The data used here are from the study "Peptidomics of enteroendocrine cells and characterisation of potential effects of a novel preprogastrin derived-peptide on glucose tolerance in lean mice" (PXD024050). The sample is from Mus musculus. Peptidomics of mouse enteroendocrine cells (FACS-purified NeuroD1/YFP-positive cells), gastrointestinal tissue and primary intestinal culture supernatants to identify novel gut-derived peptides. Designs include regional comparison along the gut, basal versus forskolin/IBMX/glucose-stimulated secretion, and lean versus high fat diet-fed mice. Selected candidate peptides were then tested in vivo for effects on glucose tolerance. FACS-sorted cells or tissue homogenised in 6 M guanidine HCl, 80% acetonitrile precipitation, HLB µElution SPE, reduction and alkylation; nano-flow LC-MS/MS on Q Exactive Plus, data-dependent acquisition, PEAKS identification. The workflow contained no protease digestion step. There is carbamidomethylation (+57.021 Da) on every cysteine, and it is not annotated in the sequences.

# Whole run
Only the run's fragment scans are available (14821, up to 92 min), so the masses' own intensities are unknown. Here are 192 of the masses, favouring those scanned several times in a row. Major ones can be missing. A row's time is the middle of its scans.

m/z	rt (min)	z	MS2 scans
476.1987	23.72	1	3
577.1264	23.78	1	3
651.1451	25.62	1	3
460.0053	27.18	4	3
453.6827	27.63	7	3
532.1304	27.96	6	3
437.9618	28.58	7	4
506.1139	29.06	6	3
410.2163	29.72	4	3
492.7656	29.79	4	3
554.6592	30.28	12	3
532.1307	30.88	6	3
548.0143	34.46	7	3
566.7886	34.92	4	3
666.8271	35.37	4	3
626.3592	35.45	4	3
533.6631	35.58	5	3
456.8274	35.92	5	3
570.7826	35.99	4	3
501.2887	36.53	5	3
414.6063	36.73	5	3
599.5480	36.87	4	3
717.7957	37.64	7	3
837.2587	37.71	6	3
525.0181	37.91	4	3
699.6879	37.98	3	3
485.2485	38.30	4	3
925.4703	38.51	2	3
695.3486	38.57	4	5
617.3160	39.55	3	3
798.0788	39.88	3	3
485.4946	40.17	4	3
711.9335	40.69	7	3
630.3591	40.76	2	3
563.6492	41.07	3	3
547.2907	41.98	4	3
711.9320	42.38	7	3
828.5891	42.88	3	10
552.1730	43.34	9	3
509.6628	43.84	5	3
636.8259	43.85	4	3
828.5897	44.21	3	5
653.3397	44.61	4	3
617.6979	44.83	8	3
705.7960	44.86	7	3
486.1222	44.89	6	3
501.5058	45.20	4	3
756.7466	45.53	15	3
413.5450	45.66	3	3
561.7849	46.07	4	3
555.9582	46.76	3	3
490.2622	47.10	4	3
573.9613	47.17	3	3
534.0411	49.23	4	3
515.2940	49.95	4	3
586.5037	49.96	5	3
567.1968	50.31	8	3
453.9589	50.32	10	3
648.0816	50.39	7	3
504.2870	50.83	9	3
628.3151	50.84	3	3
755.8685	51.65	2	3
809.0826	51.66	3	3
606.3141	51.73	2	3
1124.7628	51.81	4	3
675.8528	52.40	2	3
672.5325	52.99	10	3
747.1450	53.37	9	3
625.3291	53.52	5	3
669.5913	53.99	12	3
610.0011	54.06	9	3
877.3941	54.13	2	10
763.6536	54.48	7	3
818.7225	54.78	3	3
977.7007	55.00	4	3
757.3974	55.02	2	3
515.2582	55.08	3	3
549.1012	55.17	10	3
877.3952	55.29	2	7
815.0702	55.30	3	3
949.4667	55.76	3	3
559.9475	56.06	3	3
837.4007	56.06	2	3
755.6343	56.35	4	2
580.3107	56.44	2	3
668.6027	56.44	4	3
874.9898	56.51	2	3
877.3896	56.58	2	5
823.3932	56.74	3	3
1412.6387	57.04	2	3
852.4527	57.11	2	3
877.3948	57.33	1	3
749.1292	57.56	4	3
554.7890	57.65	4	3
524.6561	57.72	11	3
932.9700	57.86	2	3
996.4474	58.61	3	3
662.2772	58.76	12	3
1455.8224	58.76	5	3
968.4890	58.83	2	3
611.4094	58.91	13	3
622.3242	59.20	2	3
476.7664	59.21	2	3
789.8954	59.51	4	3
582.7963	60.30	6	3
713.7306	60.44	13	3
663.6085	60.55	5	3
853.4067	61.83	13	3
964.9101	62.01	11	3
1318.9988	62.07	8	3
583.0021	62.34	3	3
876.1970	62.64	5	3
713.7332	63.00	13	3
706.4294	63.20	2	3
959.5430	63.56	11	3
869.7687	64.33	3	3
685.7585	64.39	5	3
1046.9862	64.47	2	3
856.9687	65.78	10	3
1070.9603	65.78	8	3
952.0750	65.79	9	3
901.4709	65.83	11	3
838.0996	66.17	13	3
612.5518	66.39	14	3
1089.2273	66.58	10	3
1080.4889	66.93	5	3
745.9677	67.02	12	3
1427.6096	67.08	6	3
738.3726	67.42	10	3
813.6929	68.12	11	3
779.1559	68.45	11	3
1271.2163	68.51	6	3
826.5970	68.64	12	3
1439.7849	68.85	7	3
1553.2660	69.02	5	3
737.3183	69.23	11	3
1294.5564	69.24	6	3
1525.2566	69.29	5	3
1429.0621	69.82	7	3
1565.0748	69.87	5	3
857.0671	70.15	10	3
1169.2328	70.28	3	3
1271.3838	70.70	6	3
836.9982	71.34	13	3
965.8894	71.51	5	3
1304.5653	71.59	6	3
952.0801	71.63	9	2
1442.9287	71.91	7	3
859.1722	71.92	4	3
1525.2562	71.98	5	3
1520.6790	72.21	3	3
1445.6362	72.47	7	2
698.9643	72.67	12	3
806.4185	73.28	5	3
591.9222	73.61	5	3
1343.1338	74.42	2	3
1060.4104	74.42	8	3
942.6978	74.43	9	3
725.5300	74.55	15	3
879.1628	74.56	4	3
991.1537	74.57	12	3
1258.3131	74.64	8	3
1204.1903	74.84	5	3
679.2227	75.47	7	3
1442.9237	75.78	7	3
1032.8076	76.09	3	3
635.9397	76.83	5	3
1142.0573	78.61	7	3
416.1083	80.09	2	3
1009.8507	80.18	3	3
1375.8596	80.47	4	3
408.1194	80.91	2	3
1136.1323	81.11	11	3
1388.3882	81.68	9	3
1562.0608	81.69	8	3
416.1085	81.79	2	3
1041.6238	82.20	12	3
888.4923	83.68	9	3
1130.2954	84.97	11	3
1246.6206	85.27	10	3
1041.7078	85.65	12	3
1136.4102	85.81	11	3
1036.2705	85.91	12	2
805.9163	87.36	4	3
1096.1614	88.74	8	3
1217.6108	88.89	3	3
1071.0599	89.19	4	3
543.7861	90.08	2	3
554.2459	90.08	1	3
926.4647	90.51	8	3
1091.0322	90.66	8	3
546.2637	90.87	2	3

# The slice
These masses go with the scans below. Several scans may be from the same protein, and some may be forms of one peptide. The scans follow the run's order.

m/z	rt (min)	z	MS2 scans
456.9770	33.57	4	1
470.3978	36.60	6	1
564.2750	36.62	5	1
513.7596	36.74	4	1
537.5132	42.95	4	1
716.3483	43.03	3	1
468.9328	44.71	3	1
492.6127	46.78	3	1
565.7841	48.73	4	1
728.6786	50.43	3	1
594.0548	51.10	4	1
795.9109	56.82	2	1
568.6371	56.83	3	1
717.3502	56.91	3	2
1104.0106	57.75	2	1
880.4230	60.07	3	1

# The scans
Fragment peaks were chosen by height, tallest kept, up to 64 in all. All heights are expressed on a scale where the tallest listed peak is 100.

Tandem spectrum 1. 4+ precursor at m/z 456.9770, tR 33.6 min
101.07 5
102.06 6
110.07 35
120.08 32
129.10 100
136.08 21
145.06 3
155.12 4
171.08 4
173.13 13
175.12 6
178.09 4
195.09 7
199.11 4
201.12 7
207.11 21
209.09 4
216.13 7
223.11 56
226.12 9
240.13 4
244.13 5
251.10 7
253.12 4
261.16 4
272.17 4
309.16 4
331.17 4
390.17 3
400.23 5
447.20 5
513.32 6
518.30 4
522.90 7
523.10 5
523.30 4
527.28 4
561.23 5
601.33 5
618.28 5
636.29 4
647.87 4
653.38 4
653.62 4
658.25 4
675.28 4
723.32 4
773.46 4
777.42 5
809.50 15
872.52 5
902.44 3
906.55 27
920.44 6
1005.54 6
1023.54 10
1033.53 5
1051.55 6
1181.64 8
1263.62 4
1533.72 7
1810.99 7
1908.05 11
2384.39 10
Potential peptides:
#1 SYDKAASKSIVNNGHSF	99%
Explained peaks:
253.12 → y2
390.17 → y3
447.20 → y4
561.23 → y5
675.28 → y6
251.10 → b2
636.29 → b6
723.32 → b7
1051.55 → b10
658.25 → y6-NH3
618.28 → b6-H2O
920.44 → b9-H2O
1033.53 → b10-H2O
223.11 → a2
1023.54 → a10
110.07 → H immonium
120.08 → F immonium
136.08 → Y immonium

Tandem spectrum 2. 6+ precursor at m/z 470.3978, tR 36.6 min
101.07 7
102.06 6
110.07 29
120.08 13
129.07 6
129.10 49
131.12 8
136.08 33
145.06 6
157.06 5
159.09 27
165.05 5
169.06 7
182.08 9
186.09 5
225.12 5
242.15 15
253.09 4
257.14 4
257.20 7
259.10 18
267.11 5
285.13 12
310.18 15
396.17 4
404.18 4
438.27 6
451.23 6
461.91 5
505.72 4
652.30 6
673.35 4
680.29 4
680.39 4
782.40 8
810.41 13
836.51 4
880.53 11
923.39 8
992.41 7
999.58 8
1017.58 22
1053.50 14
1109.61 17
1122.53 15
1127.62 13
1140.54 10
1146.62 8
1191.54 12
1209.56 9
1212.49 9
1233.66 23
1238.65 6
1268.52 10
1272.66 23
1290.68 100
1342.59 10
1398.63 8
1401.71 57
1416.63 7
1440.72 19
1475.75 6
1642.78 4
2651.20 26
Potential peptides:
#1 IQFHFHWGSSDGQGSEHTVNKKKY	99%
Explained peaks:
182.08 → y1
310.18 → y2
438.27 → y3
880.53 → y7
1017.58 → y8
1146.62 → y9
1233.66 → y10
1290.68 → y11
1475.75 → y13
242.15 → b2
673.35 → b5
810.41 → b6
1053.50 → b8
1140.54 → b9
1342.59 → b11
680.29 → b18³⁺
999.58 → y8-H2O
1272.66 → y11-H2O
1401.71 → y12-NH3
225.12 → b2-NH3
1122.53 → b9-H2O
1209.56 → b10-H2O
145.06 → internal GS
186.09 → internal GQ
257.14 → internal FH-CO
257.20 → internal KK
267.11 → internal EH
285.13 → internal FH
102.06 → E immonium
110.07 → H immonium
120.08 → F immonium
136.08 → Y immonium
159.09 → W immonium

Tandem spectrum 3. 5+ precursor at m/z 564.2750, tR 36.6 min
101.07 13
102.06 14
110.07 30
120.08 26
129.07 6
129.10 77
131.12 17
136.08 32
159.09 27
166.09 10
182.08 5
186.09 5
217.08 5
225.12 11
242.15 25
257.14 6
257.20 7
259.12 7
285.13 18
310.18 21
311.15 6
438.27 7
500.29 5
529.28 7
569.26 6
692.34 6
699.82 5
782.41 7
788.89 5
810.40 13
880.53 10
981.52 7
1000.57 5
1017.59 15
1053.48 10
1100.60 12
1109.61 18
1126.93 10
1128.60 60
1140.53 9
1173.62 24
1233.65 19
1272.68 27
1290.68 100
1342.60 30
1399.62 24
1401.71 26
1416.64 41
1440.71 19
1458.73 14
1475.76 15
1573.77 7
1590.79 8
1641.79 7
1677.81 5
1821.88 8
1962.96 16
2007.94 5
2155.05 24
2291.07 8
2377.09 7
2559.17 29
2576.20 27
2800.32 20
The same neutral mass as scan 2, at another charge and at about the same time. The peaks in common include scan 2's y1, y2, y3, y7, y8, y10, y11 and y13.
Potential peptides:
#1 IQFHFHWGSSDGQGSEHTVNKKKY	99%
Explained peaks:
182.08 → y1
310.18 → y2
438.27 → y3
880.53 → y7
1017.59 → y8
1233.65 → y10
1290.68 → y11
1475.76 → y13
1590.79 → y14
1677.81 → y15
1821.88 → y17
2007.94 → y18
2576.20 → y22
242.15 → b2
810.40 → b6
1140.53 → b9
1342.60 → b11
1399.62 → b12
500.29 → y8-H2O²⁺
1272.68 → y11-H2O
1401.71 → y12-NH3
1458.73 → y13-NH3
1573.77 → y14-NH3
2559.17 → y22-NH3
225.12 → b2-NH3
782.41 → a6
186.09 → internal GQ
217.08 → internal SE
257.14 → internal FH-CO
257.20 → internal KK
285.13 → internal FH
102.06 → E immonium
110.07 → H immonium
120.08 → F immonium
136.08 → Y immonium
159.09 → W immonium

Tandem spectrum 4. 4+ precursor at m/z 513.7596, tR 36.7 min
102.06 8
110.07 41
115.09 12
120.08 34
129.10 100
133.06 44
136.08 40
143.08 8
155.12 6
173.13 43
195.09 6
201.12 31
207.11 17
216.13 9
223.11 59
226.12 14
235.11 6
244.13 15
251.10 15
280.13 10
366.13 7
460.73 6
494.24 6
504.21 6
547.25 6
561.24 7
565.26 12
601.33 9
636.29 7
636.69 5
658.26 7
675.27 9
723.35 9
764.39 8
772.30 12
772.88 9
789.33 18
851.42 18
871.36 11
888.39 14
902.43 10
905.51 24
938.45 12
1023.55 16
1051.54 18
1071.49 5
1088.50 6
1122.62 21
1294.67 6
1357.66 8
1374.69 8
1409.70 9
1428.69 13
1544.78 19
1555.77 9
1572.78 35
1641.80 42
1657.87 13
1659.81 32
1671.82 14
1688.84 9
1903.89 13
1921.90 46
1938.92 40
Potential peptides:
#1 ISYDKAASKSIVNNGHSFN	99%
Explained peaks:
133.06 → y1
280.13 → y2
504.21 → y4
561.24 → y5
675.27 → y6
789.33 → y7
888.39 → y8
1088.50 → y10
1374.69 → y13
1688.84 → y16
1938.92 → y18
201.12 → b2
1051.54 → b10
658.26 → y6-NH3
772.30 → y7-NH3
871.36 → y8-NH3
1071.49 → y10-NH3
1357.66 → y13-NH3
1428.69 → y14-NH3
1555.77 → y15-H2O
1671.82 → y16-NH3
1921.90 → y18-NH3
173.13 → a2
1023.55 → a10
115.09 → internal AA-CO
143.08 → internal AA
195.09 → internal GH
207.11 → internal SF-CO
216.13 → internal SK
223.11 → internal SY-CO
235.11 → internal SF
244.13 → internal DK
251.10 → internal SY
366.13 → internal SYD
110.07 → H immonium
120.08 → F immonium
136.08 → Y immonium

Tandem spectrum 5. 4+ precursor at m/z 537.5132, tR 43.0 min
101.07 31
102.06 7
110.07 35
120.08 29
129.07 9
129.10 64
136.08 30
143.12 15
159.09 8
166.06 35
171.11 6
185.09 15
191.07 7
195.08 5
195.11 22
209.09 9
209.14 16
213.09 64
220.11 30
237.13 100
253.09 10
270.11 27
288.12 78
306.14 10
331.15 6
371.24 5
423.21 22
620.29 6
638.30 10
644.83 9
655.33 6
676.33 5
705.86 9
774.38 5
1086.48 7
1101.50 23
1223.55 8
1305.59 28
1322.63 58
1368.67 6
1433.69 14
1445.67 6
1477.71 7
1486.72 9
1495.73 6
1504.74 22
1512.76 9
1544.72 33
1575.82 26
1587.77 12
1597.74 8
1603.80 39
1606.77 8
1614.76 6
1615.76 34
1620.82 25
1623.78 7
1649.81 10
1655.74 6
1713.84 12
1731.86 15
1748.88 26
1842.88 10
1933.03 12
Potential peptides:
#1 VHWNTKYGDFGKAVQQPDG	99%
Explained peaks:
191.07 → y2
288.12 → y3
237.13 → b2
423.21 → b3
638.30 → b5
1101.50 → b9
1433.69 → b12
1504.74 → b13
1603.80 → b14
1731.86 → b15
270.11 → y3-H2O
1486.72 → b13-H2O
1713.84 → b15-H2O
1842.88 → b16-NH3
209.14 → a2
1575.82 → a14
143.12 → internal AV-CO
171.11 → internal AV
185.09 → internal PD-CO
213.09 → internal PD
101.07 → Q immonium
110.07 → H immonium
120.08 → F immonium
136.08 → Y immonium
159.09 → W immonium

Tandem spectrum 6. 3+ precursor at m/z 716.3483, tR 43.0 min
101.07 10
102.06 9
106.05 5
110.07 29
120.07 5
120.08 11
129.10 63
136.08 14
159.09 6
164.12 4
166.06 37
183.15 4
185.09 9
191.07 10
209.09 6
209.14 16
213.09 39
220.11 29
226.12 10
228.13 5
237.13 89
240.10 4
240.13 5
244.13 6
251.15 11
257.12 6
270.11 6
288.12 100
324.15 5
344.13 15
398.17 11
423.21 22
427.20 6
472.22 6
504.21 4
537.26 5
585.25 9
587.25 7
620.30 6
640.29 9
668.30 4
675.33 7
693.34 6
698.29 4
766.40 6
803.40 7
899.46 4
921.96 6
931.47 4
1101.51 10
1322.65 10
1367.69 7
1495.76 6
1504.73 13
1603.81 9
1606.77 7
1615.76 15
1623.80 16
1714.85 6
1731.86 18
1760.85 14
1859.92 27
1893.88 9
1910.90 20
The same neutral mass as scan 5, in a different charge state and at about the same time. Recurring here: scan 5's b2, b3, b9, b13, b14, b15, y2 and y3.
Potential peptides:
#1 VHWNTKYGDFGKAVQQPDG	99%
Explained peaks:
191.07 → y2
288.12 → y3
899.46 → y9
1910.90 → y17
237.13 → b2
423.21 → b3
537.26 → b4
766.40 → b6
1101.51 → b9
1504.73 → b13
1603.81 → b14
1731.86 → b15
1859.92 → b16
270.11 → y3-H2O
398.17 → y4-H2O
1893.88 → y17-NH3
620.30 → b5-H2O
921.96 → b16-NH3²⁺
209.14 → a2
185.09 → internal PD-CO
213.09 → internal PD
226.12 → internal QP
228.13 → internal VQ
257.12 → internal QQ
101.07 → Q immonium
110.07 → H immonium
120.08 → F immonium
136.08 → Y immonium
159.09 → W immonium

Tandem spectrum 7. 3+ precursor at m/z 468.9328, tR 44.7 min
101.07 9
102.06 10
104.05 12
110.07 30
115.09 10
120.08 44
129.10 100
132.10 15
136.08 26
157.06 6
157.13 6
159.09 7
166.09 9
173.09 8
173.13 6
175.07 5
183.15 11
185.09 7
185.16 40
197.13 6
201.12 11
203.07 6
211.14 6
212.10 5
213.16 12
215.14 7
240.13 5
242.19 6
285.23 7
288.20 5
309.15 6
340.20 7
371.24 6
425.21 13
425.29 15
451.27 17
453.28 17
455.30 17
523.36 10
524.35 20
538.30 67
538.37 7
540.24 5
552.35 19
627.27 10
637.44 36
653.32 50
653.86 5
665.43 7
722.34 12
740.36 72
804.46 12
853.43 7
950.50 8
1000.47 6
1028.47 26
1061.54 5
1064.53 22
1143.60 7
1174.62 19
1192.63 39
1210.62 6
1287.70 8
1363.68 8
Potential peptides:
#1 VLKGGPLSDSYRL	99%
Explained peaks:
132.10 → y1
288.20 → y2
451.27 → y3
538.30 → y4
653.32 → y5
740.36 → y6
853.43 → y7
950.50 → y8
1064.53 → y10
1192.63 → y11
213.16 → b2
455.30 → b5
552.35 → b6
665.43 → b7
722.34 → y6-H2O
1174.62 → y11-H2O
1287.70 → y12-H2O
185.16 → a2
524.35 → a6
637.44 → a7
173.13 → internal LS-CO
175.07 → internal SD-CO
183.15 → internal PL-CO
201.12 → internal LS
203.07 → internal SD
211.14 → internal PL
212.10 → internal GGP
242.19 → internal LK
340.20 → internal KGGP
136.08 → Y immonium

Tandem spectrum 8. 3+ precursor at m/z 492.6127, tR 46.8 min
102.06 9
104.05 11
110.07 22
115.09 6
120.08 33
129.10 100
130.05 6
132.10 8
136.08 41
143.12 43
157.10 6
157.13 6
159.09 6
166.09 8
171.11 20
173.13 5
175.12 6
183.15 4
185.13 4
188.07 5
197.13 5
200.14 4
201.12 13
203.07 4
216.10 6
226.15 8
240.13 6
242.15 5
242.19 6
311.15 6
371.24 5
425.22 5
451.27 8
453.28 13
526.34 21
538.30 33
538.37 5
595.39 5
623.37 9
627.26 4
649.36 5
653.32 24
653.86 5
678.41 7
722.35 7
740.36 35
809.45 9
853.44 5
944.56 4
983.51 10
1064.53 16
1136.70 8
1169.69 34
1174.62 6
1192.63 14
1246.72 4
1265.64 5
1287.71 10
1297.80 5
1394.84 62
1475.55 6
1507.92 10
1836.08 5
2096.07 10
Against scan 7, the neutral mass is about 71.04 Da heavier. Recurring here: scan 7's y1, y3, y4, y5, y6, y7, y10 and y11. Moved by the same mass: that scan's b5 to 526.34 (b6 here).
Potential peptides:
#1 AVLKGGPLSDSYRL	99%
Explained peaks:
132.10 → y1
451.27 → y3
538.30 → y4
653.32 → y5
740.36 → y6
853.44 → y7
1064.53 → y10
1192.63 → y11
171.11 → b2
526.34 → b6
722.35 → y6-H2O
1174.62 → y11-H2O
1287.71 → y12-H2O
226.15 → b5-H2O²⁺
143.12 → a2
136.08 → Y immonium

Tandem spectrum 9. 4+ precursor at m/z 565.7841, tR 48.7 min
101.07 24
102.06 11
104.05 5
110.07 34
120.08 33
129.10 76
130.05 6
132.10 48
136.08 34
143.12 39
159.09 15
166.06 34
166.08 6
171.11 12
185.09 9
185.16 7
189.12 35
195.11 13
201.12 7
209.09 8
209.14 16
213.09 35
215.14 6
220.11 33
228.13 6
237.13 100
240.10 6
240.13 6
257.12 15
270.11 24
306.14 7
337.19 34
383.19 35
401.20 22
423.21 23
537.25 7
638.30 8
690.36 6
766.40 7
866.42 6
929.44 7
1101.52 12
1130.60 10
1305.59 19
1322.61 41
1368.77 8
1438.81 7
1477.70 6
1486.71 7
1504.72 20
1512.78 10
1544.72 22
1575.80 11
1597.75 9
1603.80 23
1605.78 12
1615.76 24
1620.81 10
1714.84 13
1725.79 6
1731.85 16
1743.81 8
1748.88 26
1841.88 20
Against scan 5, this peptide measures about 113.08 Da heavier. The peaks in common include that scan's b2, b3, b5, b9, b13, b14 and b15. Moved by the same mass: scan 5's y3 to 401.20 (y4 here).
Potential peptides:
#1 VHWNTKYGDFGKAVQQPDGL	99%
Explained peaks:
132.10 → y1
189.12 → y2
401.20 → y4
237.13 → b2
423.21 → b3
537.25 → b4
638.30 → b5
766.40 → b6
1101.52 → b9
1305.59 → b11
1504.72 → b13
1603.80 → b14
1731.85 → b15
171.11 → y2-H2O
383.19 → y4-H2O
1477.70 → y14-NH3
1605.78 → y15-NH3
1486.71 → b13-H2O
1714.84 → b15-NH3
1841.88 → b16-H2O
209.14 → a2
1575.80 → a14
185.09 → internal PD-CO
213.09 → internal PD
228.13 → internal VQ
257.12 → internal QQ
270.11 → internal PDG
101.07 → Q immonium
110.07 → H immonium
120.08 → F immonium
136.08 → Y immonium
159.09 → W immonium

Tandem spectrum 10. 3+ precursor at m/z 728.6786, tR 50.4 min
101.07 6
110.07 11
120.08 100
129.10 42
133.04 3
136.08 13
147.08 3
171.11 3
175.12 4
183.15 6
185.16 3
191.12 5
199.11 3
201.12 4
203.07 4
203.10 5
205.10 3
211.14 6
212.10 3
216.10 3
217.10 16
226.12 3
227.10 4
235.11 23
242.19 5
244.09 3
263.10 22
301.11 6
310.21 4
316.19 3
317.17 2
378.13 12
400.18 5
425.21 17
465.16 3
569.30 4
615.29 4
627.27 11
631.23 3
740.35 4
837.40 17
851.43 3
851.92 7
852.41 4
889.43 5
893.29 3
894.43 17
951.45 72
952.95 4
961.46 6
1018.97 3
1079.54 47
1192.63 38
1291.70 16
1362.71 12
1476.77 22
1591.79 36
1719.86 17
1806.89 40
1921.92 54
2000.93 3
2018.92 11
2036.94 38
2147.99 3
Potential peptides:
#1 FDDSQDNAVLKGGPLSDSYR	99%
Explained peaks:
175.12 → y1
425.21 → y3
627.27 → y5
740.35 → y6
837.40 → y7
894.43 → y8
951.45 → y9
1079.54 → y10
1192.63 → y11
1291.70 → y12
1476.77 → y14
1591.79 → y15
1719.86 → y16
1806.89 → y17
1921.92 → y18
961.46 → y18²⁺
2036.94 → y19
1018.97 → y19²⁺
263.10 → b2
378.13 → b3
465.16 → b4
851.43 → y16-H2O²⁺
851.92 → y16-NH3²⁺
952.95 → y18-NH3²⁺
2018.92 → y19-H2O
235.11 → a2
171.11 → internal AV
183.15 → internal PL-CO
201.12 → internal LS
203.07 → internal DS
211.14 → internal PL
212.10 → internal GGP
216.10 → internal SQ
242.19 → internal LK
244.09 → internal QD
301.11 → internal DNA
400.18 → internal DNAV
120.08 → F immonium
136.08 → Y immonium

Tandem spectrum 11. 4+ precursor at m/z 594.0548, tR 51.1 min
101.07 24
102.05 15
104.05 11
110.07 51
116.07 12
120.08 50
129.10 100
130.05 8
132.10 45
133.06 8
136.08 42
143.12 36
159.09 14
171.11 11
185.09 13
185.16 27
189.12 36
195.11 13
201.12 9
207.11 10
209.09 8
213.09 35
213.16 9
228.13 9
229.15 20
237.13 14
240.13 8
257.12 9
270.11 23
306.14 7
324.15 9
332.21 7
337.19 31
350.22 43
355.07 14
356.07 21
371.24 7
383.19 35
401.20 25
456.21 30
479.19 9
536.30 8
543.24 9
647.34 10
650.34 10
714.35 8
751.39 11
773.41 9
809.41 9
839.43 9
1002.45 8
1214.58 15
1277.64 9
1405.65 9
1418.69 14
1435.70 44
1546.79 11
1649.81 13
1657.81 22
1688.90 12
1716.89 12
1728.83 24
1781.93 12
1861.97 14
Compared with scan 9, the neutral mass is about 113.08 Da heavier. The peaks in common include that scan's y1, y2 and y4. Shifted by that mass: scan 9's b2 to 350.22 (b3 here), b3 to 536.30 (b4 here), b4 to 650.34 (b5 here), b5 to 751.39 (b6 here), b9 to 1214.58 (b10 here).
Potential peptides:
#1 LVHWNTKYGDFGKAVQQPDGL	99%
Explained peaks:
132.10 → y1
189.12 → y2
401.20 → y4
213.16 → b2
350.22 → b3
536.30 → b4
650.34 → b5
751.39 → b6
1214.58 → b10
1418.69 → b12
1546.79 → b13
809.41 → b14²⁺
1716.89 → b15
171.11 → y2-H2O
383.19 → y4-H2O
332.21 → b3-H2O
185.16 → a2
270.11 → internal PDG
101.07 → Q immonium
110.07 → H immonium
120.08 → F immonium
136.08 → Y immonium
159.09 → W immonium

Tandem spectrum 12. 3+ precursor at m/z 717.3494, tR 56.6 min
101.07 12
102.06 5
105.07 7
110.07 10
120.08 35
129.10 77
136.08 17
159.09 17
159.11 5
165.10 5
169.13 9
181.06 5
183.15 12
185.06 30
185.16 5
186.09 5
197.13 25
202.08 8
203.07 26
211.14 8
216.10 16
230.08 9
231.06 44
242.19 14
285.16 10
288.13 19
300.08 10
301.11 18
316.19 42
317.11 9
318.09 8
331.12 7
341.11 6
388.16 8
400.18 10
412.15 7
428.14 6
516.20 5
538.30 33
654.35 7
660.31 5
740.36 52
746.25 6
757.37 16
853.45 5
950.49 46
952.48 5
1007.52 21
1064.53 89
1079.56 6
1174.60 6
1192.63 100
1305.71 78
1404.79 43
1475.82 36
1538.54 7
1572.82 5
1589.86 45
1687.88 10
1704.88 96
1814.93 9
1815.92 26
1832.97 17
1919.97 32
Relative to scan 8, the neutral mass is about 674.21 Da heavier. The peaks in common include scan 8's y4, y6, y7, y10 and y11.
Potential peptides:
#1 DDSQDNAVLKGGPLSDSYRL	99%
Explained peaks:
538.30 → y4
740.36 → y6
853.45 → y7
950.49 → y8
1007.52 → y9
1064.53 → y10
1192.63 → y11
1305.71 → y12
1404.79 → y13
1475.82 → y14
1589.86 → y15
1704.88 → y16
1832.97 → y17
1919.97 → y18
231.06 → b2
318.09 → b3
746.25 → b7
1174.60 → y11-H2O
1572.82 → y15-NH3
1687.88 → y16-NH3
1814.93 → y17-H2O
1815.92 → y17-NH3
300.08 → b3-H2O
428.14 → b4-H2O
203.07 → a2
183.15 → internal PL-CO
186.09 → internal NA
202.08 → internal DN-CO
211.14 → internal PL
216.10 → internal SQ
230.08 → internal DN
242.19 → internal LK
285.16 → internal NAV
301.11 → internal DNA
331.12 → internal DSQ
400.18 → internal DNAV
101.07 → Q immonium
136.08 → Y immonium

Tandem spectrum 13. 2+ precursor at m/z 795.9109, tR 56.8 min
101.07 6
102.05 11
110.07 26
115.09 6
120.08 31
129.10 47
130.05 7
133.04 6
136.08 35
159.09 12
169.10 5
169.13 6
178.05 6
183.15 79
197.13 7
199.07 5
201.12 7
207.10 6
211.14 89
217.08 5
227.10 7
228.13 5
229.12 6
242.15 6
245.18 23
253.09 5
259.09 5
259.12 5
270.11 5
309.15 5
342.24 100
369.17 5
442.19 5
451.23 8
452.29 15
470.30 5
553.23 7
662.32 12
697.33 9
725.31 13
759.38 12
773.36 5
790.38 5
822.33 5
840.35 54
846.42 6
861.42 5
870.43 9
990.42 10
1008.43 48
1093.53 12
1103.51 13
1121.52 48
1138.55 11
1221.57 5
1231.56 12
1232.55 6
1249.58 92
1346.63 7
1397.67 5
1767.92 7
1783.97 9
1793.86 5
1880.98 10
Potential peptides:
#1 DTATAQHDPALQPLL	99%
Explained peaks:
245.18 → y2
342.24 → y3
470.30 → y4
217.08 → b2
725.31 → b7
840.35 → b8
1008.43 → b10
1121.52 → b11
1249.58 → b12
1346.63 → b13
452.29 → y4-H2O
199.07 → b2-H2O
270.11 → b3-H2O
442.19 → b5-H2O
822.33 → b8-H2O
990.42 → b10-H2O
1103.51 → b11-H2O
1231.56 → b12-H2O
1232.55 → b12-NH3
697.33 → a7
1093.53 → a11
169.10 → internal PA
183.15 → internal PL-CO
211.14 → internal PL
242.15 → internal LQ
253.09 → internal HD
110.07 → H immonium

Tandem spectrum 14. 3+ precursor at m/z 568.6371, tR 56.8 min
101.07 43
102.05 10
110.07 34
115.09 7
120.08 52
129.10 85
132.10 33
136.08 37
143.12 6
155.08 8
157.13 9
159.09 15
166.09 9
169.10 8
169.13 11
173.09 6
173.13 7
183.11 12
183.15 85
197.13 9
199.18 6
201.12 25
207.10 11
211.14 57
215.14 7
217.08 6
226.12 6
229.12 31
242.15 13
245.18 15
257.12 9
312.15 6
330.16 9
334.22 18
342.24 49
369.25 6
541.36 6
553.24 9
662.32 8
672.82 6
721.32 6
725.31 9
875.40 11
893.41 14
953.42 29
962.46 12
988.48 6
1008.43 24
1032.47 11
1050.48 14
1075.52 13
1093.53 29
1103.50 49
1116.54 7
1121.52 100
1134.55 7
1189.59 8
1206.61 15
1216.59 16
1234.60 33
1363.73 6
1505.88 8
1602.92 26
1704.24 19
Against scan 13, the neutral mass is about 113.08 Da heavier. Recurring here: scan 13's y2 and y3. Moved by the same mass: that scan's b2 to 330.16 (b3 here), b8 to 953.42 (b9 here), b10 to 1121.52 (b11 here), b11 to 1234.60 (b12 here).
Potential peptides:
#1 IDTATAQHDPALQPLL	99%
Explained peaks:
132.10 → y1
245.18 → y2
342.24 → y3
229.12 → b2
330.16 → b3
953.42 → b9
1050.48 → b10
1121.52 → b11
1234.60 → b12
312.15 → b3-H2O
1032.47 → b10-H2O
1103.50 → b11-H2O
1216.59 → b12-H2O
672.82 → b13-H2O²⁺
201.12 → a2
1093.53 → a11
1206.61 → a12
101.07 → Q immonium
110.07 → H immonium

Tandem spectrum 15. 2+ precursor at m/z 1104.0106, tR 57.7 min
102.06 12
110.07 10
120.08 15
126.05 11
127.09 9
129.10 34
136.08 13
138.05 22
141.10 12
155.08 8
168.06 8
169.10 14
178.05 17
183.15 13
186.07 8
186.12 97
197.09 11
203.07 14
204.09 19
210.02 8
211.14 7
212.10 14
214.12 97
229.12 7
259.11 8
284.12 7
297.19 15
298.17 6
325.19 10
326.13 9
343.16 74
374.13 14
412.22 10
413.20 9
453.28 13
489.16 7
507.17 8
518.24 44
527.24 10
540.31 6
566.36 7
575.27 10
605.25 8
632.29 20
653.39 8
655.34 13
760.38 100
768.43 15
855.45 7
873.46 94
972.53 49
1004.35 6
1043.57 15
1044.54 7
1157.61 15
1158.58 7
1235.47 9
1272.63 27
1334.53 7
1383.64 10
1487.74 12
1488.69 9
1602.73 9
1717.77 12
Potential peptides:
#1 NVEFDDSQDNAVLKGGPLSDS	99%
Explained peaks:
518.24 → y5
575.27 → y6
632.29 → y7
760.38 → y8
873.46 → y9
972.53 → y10
1043.57 → y11
1157.61 → y12
1272.63 → y13
1487.74 → y15
1602.73 → y16
1717.77 → y17
214.12 → b2
343.16 → b3
605.25 → b5
1235.47 → b11
1334.53 → b12
203.07 → y2-H2O
855.45 → y9-H2O
197.09 → b2-NH3
326.13 → b3-NH3
186.12 → a2
127.09 → internal GP-CO
155.08 → internal GP
183.15 → internal PL-CO
211.14 → internal PL
212.10 → internal GGP
229.12 → internal VE
298.17 → internal PLS
325.19 → internal GGPL
413.20 → internal PLSD
507.17 → internal EFDD
102.06 → E immonium
120.08 → F immonium

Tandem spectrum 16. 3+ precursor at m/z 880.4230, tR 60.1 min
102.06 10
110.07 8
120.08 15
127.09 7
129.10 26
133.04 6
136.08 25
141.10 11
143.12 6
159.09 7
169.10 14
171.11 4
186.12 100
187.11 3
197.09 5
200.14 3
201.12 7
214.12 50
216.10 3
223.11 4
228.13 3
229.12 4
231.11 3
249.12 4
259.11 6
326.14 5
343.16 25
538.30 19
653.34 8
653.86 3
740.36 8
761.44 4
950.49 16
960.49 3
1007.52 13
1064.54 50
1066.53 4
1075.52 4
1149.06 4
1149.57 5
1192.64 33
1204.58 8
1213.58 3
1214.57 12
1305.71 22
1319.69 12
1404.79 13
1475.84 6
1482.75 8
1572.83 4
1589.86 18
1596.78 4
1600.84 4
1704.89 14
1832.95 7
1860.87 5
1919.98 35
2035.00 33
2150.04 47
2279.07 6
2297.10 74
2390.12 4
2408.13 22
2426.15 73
Against scan 15, the neutral mass is about 432.24 Da heavier. The peaks in common include scan 15's b2 and b3. Moved by the same mass: scan 15's y5 to 950.49 (y8 here), y6 to 1007.52 (y9 here), y7 to 1064.54 (y10 here), y8 to 1192.64 (y11 here), y9 to 1305.71 (y12 here).
Potential peptides:
#1 NVEFDDSQDNAVLKGGPLSDSYRL	99%
Explained peaks:
538.30 → y4
740.36 → y6
950.49 → y8
1007.52 → y9
1064.54 → y10
1192.64 → y11
1305.71 → y12
1404.79 → y13
1589.86 → y15
1704.89 → y16
1832.95 → y17
1919.98 → y18
960.49 → y18²⁺
2035.00 → y19
2150.04 → y20
1075.52 → y20²⁺
2297.10 → y21
1149.06 → y21²⁺
2426.15 → y22
1213.58 → y22²⁺
214.12 → b2
343.16 → b3
1572.83 → y15-NH3
2408.13 → y22-H2O
1204.58 → y22-H2O²⁺
197.09 → b2-NH3
326.14 → b3-NH3
186.12 → a2
143.12 → internal AV-CO
171.11 → internal AV
201.12 → internal LS
216.10 → internal SQ
229.12 → internal VE
102.06 → E immonium
120.08 → F immonium
136.08 → Y immonium

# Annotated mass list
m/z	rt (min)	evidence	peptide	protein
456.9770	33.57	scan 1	SYDKAASKSIVNNGHSF	Ca2
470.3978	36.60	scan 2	IQFHFHWGSSDGQGSEHTVNKKKY	Ca2
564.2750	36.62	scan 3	IQFHFHWGSSDGQGSEHTVNKKKY	Ca2
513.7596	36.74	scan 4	ISYDKAASKSIVNNGHSFN	Ca2
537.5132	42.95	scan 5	VHWNTKYGDFGKAVQQPDG	Ca2
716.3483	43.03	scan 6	VHWNTKYGDFGKAVQQPDG	Ca2
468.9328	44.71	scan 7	VLKGGPLSDSYRL	Ca2
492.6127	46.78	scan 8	AVLKGGPLSDSYRL	Ca2
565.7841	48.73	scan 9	VHWNTKYGDFGKAVQQPDGL	Ca2
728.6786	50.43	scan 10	FDDSQDNAVLKGGPLSDSYR	Ca2
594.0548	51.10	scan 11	LVHWNTKYGDFGKAVQQPDGL	Ca2
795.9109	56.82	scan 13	DTATAQHDPALQPLL	Ca2
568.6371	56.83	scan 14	IDTATAQHDPALQPLL	Ca2
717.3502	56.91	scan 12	DDSQDNAVLKGGPLSDSYRL	Ca2
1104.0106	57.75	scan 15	NVEFDDSQDNAVLKGGPLSDS	Ca2
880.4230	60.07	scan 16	NVEFDDSQDNAVLKGGPLSDSYRL	Ca2

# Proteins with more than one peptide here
- Scans 1, 2, 3, 4, 5, 6, 7, 8, 9, 10, 11, 12, 13, 14, 15 and 16: 14 peptides of Carbonic anhydrase 2 (Ca2, P00920). These scans cover residues 33-114 and 120-140 of its 260 residues.